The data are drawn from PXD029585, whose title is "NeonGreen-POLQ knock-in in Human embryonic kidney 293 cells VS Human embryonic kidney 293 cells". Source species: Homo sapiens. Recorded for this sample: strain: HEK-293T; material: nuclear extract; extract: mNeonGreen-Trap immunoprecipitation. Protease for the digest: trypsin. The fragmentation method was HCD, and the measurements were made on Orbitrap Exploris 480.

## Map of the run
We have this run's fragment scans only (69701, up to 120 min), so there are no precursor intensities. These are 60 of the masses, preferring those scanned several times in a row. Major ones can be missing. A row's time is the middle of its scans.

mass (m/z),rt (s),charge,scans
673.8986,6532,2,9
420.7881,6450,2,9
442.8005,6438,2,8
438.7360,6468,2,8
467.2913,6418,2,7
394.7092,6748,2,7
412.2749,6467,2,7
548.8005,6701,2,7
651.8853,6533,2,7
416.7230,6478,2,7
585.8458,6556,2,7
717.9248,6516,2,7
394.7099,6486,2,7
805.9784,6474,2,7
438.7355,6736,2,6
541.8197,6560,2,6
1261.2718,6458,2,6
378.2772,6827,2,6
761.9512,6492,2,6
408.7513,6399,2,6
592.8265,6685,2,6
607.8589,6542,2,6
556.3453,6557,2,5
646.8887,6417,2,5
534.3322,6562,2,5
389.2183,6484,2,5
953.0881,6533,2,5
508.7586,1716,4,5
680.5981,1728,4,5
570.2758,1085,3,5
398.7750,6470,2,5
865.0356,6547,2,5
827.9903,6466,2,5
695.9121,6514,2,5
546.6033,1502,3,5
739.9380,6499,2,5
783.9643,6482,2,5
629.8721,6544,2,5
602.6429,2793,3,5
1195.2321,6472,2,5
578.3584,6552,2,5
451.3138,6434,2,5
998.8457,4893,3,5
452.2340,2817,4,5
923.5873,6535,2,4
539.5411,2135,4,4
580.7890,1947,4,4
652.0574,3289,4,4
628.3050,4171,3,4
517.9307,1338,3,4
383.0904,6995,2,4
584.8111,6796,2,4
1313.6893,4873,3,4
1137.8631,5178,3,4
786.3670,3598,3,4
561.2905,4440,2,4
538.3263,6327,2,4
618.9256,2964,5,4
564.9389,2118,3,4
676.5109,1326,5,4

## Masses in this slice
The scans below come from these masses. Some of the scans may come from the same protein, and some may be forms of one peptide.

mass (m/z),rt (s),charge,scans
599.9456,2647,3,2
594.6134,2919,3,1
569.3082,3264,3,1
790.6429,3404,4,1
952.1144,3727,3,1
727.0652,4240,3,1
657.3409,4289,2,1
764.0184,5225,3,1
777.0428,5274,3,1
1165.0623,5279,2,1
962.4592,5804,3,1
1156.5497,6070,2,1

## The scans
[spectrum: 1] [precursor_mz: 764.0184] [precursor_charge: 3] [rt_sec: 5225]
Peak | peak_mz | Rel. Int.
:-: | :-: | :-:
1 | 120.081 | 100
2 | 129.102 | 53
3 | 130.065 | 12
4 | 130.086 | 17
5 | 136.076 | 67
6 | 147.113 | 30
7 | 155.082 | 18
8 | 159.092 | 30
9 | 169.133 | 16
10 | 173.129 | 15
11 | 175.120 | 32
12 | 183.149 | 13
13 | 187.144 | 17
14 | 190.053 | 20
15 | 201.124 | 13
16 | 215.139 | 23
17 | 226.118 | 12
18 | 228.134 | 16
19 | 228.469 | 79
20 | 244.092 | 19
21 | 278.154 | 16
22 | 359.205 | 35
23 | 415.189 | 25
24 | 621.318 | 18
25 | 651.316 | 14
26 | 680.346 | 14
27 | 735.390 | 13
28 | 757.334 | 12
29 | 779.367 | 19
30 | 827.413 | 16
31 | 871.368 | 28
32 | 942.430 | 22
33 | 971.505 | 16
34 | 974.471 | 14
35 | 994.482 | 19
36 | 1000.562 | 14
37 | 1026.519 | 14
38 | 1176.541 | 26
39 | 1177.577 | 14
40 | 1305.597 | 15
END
Match: NKGDPMNNLESFYQEMIMK as its M+1 isotope
Confidence: secure
Protein: RNA-binding protein 41 (RBM41, Q96IZ5)
Explained peaks: 120.081 [Imm-F]; 129.102 [y1-H2O]; 130.086 [y1-NH3]; 136.076 [Imm-Y]; 147.113 [y1]; 226.118 [b2-NH3]; 228.134 [internal NL]; 278.154 [y2]; 415.189 [b4]; 651.316 [y5]; 757.334 [b7]; 779.367 [y6]; 871.368 [b8]; 942.430 [y7]; 1176.541 [y9]; 1305.597 [y10]

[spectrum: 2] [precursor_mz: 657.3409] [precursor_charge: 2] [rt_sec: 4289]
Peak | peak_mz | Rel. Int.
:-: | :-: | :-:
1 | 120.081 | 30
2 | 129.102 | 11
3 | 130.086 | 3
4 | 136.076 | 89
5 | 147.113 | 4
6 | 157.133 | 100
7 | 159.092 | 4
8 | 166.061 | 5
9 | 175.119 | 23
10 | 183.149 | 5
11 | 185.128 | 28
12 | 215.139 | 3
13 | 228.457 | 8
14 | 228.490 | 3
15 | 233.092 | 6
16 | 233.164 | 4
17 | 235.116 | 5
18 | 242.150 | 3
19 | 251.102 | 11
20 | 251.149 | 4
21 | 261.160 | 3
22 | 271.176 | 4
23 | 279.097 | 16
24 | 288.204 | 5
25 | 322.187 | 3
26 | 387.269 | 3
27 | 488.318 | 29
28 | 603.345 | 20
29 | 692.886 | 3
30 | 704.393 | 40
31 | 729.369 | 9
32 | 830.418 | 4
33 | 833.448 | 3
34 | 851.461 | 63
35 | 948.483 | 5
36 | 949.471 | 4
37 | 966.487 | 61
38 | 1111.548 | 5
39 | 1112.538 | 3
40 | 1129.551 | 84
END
Match: AIYDFTDTVIR
Confidence: secure
Protein: [Pyruvate dehydrogenase (acetyl-transferring)] kinase isozyme 1, mitochondrial (PDK1, Q15118)
Explained peaks: 120.081 [Imm-F]; 136.076 [Imm-Y]; 157.133 [a2]; 175.119 [y1]; 185.128 [b2]; 251.102 [internal YD-CO]; 271.176 [y2-NH3]; 279.097 [internal YD]; 288.204 [y2]; 387.269 [y3]; 488.318 [y4]; 603.345 [y5]; 704.393 [y6]; 833.448 [y7-H2O]; 851.461 [y7]; 948.483 [y8-H2O]; 966.487 [y8]; 1111.548 [y9-H2O]; 1129.551 [y9]

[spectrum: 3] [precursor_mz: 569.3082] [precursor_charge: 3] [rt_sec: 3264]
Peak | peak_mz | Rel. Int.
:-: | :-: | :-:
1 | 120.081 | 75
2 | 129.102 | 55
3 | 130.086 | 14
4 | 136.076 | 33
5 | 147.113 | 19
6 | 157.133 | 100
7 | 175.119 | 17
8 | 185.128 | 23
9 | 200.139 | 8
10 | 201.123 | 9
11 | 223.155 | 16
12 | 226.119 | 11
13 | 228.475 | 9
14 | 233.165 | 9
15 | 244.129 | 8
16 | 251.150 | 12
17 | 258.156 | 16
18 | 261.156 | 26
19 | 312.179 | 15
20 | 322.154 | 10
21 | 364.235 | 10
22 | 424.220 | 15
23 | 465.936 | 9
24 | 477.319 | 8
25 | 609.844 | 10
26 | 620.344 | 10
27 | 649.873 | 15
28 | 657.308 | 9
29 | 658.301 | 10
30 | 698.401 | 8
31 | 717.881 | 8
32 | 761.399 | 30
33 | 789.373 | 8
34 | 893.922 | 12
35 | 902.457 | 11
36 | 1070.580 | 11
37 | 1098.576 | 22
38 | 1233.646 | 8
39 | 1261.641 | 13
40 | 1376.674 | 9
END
Match: ALSTDSIERLPVYNK
Confidence: secure
Protein: [Pyruvate dehydrogenase (acetyl-transferring)] kinase isozyme 1, mitochondrial (PDK1, Q15118)
Explained peaks: 129.102 [y1-H2O]; 130.086 [y1-NH3]; 136.076 [Imm-Y]; 147.113 [y1]; 157.133 [a2]; 185.128 [b2]; 201.123 [internal LS]; 244.129 [y2-NH3]; 261.156 [y2]; 424.220 [y3]; 609.844 [y10(2+)]; 620.344 [y5]; 717.881 [y12(2+)]; 761.399 [y13(2+)]

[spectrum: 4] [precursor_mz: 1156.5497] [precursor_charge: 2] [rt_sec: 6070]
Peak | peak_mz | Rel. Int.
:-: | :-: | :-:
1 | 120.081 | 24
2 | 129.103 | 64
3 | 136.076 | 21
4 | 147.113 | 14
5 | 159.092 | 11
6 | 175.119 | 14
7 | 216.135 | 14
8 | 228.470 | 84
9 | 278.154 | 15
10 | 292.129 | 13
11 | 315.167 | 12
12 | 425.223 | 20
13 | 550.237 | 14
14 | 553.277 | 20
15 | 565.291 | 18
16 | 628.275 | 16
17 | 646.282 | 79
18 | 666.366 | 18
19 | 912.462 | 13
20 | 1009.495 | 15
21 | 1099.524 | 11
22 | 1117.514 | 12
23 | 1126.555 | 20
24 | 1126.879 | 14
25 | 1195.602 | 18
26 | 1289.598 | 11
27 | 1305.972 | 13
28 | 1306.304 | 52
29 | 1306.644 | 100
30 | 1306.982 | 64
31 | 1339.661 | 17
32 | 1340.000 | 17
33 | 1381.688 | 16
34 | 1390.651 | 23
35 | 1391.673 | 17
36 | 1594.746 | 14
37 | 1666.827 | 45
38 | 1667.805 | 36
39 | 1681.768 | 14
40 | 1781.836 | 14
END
Match: [-17.0265]-QGFSKDPSTWSVDEVIQFMK
Confidence: secure
Protein: Sex comb on midleg-like protein 2 (SCML2, Q9UQR0)
Explained peaks: 120.081 [Imm-F]; 129.103 [y1-H2O]; 147.113 [y1]; 159.092 [Imm-W]; 278.154 [y2]; 292.129 [internal GFS]; 425.223 [y3]; 550.237 [b10-H2O(2+)]; 553.277 [y4]; 628.275 [b6-H2O]; 646.282 [b6]; 666.366 [y5]; 1009.495 [y8]; 1117.514 [b10]; 1195.602 [y10]; 1381.688 [y11]; 1666.827 [y14]; 1781.836 [y15]

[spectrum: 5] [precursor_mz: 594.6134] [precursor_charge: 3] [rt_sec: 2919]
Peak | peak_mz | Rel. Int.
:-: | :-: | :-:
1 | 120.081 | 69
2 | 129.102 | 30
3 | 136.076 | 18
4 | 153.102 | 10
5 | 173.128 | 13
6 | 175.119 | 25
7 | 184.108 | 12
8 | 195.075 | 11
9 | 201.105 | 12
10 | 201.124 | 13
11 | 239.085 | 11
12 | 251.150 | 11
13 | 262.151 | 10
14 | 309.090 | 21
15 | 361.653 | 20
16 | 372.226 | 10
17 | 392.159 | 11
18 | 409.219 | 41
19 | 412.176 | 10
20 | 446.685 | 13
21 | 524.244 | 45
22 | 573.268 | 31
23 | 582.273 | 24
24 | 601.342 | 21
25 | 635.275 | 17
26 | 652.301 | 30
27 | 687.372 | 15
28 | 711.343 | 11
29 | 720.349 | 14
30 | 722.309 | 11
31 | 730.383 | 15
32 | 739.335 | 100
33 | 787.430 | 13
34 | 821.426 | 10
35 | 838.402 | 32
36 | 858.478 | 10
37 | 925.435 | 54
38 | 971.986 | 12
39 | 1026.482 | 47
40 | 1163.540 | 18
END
Match: NPMYIHTSVSQDFSR
Confidence: secure
Protein: Sex comb on midleg-like protein 2 (SCML2, Q9UQR0)
Explained peaks: 120.081 [Imm-F]; 136.076 [Imm-Y]; 175.119 [y1]; 184.108 [a2]; 195.075 [b2-NH3]; 251.150 [internal IH]; 262.151 [y2]; 409.219 [y3]; 524.244 [y4]; 573.268 [y10-H2O(2+)]; 582.273 [y10(2+)]; 635.275 [y5-NH3]; 652.301 [y5]; 711.343 [y12-H2O(2+)]; 720.349 [y12(2+)]; 722.309 [y6-NH3]; 739.335 [y6]; 838.402 [y7]; 925.435 [y8]; 1026.482 [y9]; 1163.540 [y10]

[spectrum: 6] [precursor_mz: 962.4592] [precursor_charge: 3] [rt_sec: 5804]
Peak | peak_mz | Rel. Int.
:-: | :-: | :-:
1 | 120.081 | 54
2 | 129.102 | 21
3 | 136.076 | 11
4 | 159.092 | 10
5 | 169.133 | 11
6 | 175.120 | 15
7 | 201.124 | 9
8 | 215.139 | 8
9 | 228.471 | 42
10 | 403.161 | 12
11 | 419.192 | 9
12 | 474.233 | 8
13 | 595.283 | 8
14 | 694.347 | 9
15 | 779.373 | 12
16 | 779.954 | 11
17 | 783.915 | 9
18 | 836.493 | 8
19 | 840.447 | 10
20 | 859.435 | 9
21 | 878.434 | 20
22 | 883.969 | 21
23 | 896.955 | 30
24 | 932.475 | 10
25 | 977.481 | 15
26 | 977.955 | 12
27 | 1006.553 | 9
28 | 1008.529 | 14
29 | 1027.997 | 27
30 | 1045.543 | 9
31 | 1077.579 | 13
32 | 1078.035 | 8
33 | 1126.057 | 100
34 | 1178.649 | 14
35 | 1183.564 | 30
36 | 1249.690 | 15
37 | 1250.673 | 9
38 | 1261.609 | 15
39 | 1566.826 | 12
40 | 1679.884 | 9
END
Match: ESFGVDPVTSQNVQYFLDRFYMSR
Confidence: probable
Protein: [Pyruvate dehydrogenase (acetyl-transferring)] kinase isozyme 1, mitochondrial (PDK1, Q15118)
Explained peaks: 120.081 [Imm-F]; 136.076 [Imm-Y]; 175.120 [y1]; 201.124 [internal VT]; 403.161 [b4-H2O]; 419.192 [internal FGVD]; 859.435 [y6]; 977.481 [y15(2+)]; 1027.997 [y16(2+)]; 1126.057 [y18(2+)]; 1183.564 [y19(2+)]; 1261.609 [y21(2+)]

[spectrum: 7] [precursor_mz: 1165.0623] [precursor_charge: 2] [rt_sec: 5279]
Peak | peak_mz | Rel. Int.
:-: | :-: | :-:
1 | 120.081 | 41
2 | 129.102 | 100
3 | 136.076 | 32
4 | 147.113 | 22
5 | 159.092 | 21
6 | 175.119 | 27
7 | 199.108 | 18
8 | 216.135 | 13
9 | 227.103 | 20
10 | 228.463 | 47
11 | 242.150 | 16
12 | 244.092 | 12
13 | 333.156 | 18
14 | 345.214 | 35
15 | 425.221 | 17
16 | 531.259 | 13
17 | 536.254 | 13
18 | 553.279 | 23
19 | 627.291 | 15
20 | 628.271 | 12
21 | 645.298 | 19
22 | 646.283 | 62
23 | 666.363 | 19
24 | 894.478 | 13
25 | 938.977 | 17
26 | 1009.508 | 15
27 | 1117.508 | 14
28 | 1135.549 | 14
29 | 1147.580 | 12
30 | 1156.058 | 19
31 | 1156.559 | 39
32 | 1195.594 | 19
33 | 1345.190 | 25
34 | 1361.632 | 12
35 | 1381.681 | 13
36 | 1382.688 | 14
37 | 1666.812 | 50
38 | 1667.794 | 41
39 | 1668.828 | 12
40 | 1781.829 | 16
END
Relative to scan 4, this peptide measures about 17.03 Da heavier. Recurring here: scan 4's y3, y4, y5, y8, y10, y11, y14 and y15.
Match: QGFSKDPSTWSVDEVIQFMK
Confidence: secure
Protein: Sex comb on midleg-like protein 2 (SCML2, Q9UQR0)
Explained peaks: 120.081 [Imm-F]; 129.102 [y1-H2O]; 147.113 [y1]; 159.092 [Imm-W]; 216.135 [internal SK]; 242.150 [internal IQ]; 333.156 [b3]; 425.221 [y3]; 531.259 [b5-NH3]; 536.254 [y4-NH3]; 553.279 [y4]; 645.298 [b6-H2O]; 646.283 [b6-NH3]; 666.363 [y5]; 894.478 [y7]; 1009.508 [y8]; 1117.508 [b10-NH3]; 1156.058 [parent-H2O(2+)]; 1156.559 [parent-NH3(2+)]; 1195.594 [y10]; 1381.681 [y11]; 1382.688 [y11 M+1]; 1666.812 [y14]; 1781.829 [y15]

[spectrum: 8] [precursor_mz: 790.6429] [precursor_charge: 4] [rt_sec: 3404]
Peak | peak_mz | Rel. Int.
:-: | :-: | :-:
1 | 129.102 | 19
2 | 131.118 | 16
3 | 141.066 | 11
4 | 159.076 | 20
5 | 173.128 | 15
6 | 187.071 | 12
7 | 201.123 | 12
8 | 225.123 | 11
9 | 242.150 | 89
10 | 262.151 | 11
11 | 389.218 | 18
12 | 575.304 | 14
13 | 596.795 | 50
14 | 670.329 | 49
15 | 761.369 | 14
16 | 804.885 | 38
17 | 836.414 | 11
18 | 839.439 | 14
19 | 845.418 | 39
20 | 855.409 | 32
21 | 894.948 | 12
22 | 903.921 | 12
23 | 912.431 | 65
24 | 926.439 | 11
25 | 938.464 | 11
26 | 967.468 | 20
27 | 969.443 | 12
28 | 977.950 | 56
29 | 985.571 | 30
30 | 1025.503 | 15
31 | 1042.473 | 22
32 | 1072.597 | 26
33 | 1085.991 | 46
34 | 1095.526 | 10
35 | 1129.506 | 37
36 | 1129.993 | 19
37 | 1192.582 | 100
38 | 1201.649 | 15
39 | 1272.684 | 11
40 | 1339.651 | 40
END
Match: GEPFASHSLVSATSVGDSGTAESPSLLQDKGK
Confidence: probable
Protein: RNA-binding protein 41 (RBM41, Q96IZ5)
Explained peaks: 129.102 [y1-H2O]; 159.076 [a2]; 187.071 [b2]; 575.304 [y5]; 836.414 [y17-H2O(2+)]; 845.418 [y17(2+)]; 894.948 [y18(2+)]; 926.439 [b9]; 938.464 [y19(2+)]; 985.571 [y9]; 1025.503 [b10]; 1072.597 [y10]; 1201.649 [y11]; 1272.684 [y12]
Likely also present: LQFPQSQAEYIEK/2 at m/z 790.90, with 242.150 [b2]; 389.218 [b3]; 967.468 [y8]; 1095.526 [y9]; 1192.582 [y10]; 1339.651 [y11]

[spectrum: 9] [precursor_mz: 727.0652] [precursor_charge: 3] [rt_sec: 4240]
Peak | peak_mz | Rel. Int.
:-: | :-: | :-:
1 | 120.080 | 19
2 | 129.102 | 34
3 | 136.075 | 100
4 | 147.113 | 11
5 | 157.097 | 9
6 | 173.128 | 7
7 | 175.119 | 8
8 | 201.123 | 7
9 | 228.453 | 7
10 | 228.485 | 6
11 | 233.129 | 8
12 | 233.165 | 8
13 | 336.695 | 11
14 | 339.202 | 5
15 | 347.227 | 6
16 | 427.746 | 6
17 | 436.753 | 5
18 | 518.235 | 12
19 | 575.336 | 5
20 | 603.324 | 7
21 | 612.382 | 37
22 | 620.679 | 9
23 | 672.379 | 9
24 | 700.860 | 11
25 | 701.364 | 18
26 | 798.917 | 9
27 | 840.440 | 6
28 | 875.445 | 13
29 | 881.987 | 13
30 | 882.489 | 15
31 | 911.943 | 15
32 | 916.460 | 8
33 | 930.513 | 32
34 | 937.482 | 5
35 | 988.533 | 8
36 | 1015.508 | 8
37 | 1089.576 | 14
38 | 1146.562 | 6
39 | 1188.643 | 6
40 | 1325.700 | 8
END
Match: GVYPPIQVHVTLGNEDLTVK
Confidence: secure
Protein: [Pyruvate dehydrogenase (acetyl-transferring)] kinase isozyme 1, mitochondrial (PDK1, Q15118)
Explained peaks: 129.102 [a2]; 136.075 [Imm-Y]; 147.113 [y1]; 157.097 [b2]; 173.128 [internal VT-CO]; 201.123 [internal VT]; 339.202 [internal PIQ]; 347.227 [y3]; 575.336 [y5]; 620.679 [y17(3+)]; 672.379 [b13-H2O(2+)]; 875.445 [y8]; 881.987 [y16(2+)]; 882.489 [y16(2+) M+1]; 930.513 [y17(2+)]; 988.533 [y9]; 1089.576 [y10]; 1188.643 [y11]; 1325.700 [y12]

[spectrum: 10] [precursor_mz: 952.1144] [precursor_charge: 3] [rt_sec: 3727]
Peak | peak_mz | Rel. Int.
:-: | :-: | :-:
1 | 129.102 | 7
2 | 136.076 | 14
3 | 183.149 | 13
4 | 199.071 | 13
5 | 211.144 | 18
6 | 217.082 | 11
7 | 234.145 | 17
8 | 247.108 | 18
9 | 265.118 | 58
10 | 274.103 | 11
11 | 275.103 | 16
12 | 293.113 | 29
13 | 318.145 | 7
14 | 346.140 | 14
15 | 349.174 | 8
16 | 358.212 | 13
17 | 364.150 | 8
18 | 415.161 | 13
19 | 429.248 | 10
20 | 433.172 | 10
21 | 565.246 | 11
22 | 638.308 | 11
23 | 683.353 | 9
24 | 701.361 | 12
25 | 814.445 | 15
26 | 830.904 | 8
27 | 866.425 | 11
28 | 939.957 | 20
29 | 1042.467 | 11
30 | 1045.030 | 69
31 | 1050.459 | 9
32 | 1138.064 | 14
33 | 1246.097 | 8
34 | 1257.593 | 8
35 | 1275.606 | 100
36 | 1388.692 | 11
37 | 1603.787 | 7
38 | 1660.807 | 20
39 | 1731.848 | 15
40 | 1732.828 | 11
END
Match: EYASEGEPLFAGGSAIPKEENLSEDSK
Confidence: secure
Protein: Sex comb on midleg-like protein 2 (SCML2, Q9UQR0)
Explained peaks: 129.102 [y1-H2O]; 136.076 [Imm-Y]; 183.149 [internal PL-CO]; 199.071 [internal SE-H2O]; 211.144 [internal PL]; 217.082 [internal SE]; 234.145 [y2]; 265.118 [a2]; 274.103 [internal SEG]; 275.103 [b2-H2O]; 293.113 [b2]; 346.140 [b3-H2O]; 349.174 [y3]; 358.212 [internal PLF]; 364.150 [b3]; 429.248 [internal PLFA]; 433.172 [b4-H2O]; 565.246 [y5]; 638.308 [y11(2+)]; 830.904 [y16(2+)]; 866.425 [y17(2+)]; 939.957 [y18(2+)]; 1045.030 [y20(2+)]; 1050.459 [y9]; 1138.064 [y22(2+)]; 1246.097 [y24(2+)]; 1257.593 [y11-H2O]; 1275.606 [y11]; 1388.692 [y12]; 1603.787 [y15]; 1660.807 [y16]; 1731.848 [y17]

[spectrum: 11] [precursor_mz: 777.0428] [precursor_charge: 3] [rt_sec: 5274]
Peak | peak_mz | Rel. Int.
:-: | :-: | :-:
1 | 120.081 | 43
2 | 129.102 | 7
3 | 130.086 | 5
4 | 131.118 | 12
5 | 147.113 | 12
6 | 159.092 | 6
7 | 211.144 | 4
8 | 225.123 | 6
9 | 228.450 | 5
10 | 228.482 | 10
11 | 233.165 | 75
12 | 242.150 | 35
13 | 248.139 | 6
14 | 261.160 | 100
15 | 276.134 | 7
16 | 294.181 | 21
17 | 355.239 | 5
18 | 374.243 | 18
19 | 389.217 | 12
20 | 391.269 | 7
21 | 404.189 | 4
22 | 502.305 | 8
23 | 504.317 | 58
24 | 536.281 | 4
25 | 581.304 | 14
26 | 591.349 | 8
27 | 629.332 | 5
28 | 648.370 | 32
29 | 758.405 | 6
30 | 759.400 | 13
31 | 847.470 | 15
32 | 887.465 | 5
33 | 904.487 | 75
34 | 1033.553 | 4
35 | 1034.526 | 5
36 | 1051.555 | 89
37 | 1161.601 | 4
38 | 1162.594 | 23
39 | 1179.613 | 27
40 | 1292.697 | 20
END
Match: QGFSKDPSTWSVDEVIQFMK
Confidence: uncertain
Protein: Sex comb on midleg-like protein 2 (SCML2, Q9UQR0), if the peptide is right
Explained peaks: 120.081 [Imm-F]; 129.102 [y1-H2O]; 130.086 [y1-NH3]; 147.113 [y1]; 159.092 [Imm-W]

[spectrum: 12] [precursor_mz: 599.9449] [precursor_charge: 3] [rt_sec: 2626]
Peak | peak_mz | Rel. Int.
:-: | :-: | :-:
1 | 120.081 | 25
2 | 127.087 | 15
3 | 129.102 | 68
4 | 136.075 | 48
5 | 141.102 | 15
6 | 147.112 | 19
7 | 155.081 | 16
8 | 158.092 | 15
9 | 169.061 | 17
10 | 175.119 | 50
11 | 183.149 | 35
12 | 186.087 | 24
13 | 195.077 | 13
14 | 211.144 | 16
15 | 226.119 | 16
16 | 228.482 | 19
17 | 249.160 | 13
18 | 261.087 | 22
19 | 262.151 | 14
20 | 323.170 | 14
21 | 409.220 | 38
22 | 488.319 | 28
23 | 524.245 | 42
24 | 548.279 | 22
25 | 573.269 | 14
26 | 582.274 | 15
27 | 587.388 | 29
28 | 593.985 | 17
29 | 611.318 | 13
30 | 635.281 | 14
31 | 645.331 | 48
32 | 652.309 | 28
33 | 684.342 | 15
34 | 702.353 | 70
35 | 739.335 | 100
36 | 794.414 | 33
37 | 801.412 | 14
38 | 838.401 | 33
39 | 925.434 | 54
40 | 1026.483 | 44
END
Relative to scan 5, the neutral mass is about 15.99 Da heavier. The peaks in common include that scan's y3, y4, y5, y6, y7, y8, y9 and y10(2+).
Match: NPM[+15.9949]YIHTSVSQDFSR
Confidence: secure
Protein: Sex comb on midleg-like protein 2 (SCML2, Q9UQR0)
Explained peaks: 120.081 [Imm-F]; 136.075 [Imm-Y]; 158.092 [y1-NH3]; 175.119 [y1]; 195.077 [b2-NH3]; 262.151 [y2]; 409.220 [y3]; 524.245 [y4]; 573.269 [y10-H2O(2+)]; 582.274 [y10(2+)]; 635.281 [b5]; 652.309 [y5]; 739.335 [y6]; 838.401 [y7]; 925.434 [y8]; 1026.483 [y9]

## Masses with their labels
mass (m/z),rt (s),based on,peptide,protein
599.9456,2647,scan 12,NPM[+15.9949]YIHTSVSQDFSR,SCML2
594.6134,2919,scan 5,NPMYIHTSVSQDFSR,SCML2
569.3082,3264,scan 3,ALSTDSIERLPVYNK,PDK1
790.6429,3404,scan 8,GEPFASHSLVSATSVGDSGTAESPSLLQDKGK,RBM41
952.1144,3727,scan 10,EYASEGEPLFAGGSAIPKEENLSEDSK,SCML2
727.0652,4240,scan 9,GVYPPIQVHVTLGNEDLTVK,PDK1
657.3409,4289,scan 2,AIYDFTDTVIR,PDK1
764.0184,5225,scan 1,NKGDPMNNLESFYQEMIMK as its M+1 isotope,RBM41
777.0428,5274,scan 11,QGFSKDPSTWSVDEVIQFMK (uncertain),"SCML2, if the peptide is right"
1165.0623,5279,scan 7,QGFSKDPSTWSVDEVIQFMK,SCML2
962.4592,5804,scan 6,ESFGVDPVTSQNVQYFLDRFYMSR,PDK1
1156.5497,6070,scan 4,[-17.0265]-QGFSKDPSTWSVDEVIQFMK,SCML2

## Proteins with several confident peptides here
- Scans 1 and 8: 2 peptides of RNA-binding protein 41 (RBM41, Q96IZ5). These scans cover residues 181-199 and 210-241 of its 413 residues.
- Scans 2, 3, 6 and 9: 4 peptides of [Pyruvate dehydrogenase (acetyl-transferring)] kinase isozyme 1, mitochondrial (PDK1, Q15118). These scans cover residues 134-144, 165-188, 296-315 and 391-405 of its 436 residues.
- Scans 4, 5, 7, 10 and 12: 3 peptides of Sex comb on midleg-like protein 2 (SCML2, Q9UQR0). These scans cover residues 519-545, 561-575 and 622-641 of its 700 residues. Scan 11 may belong here too.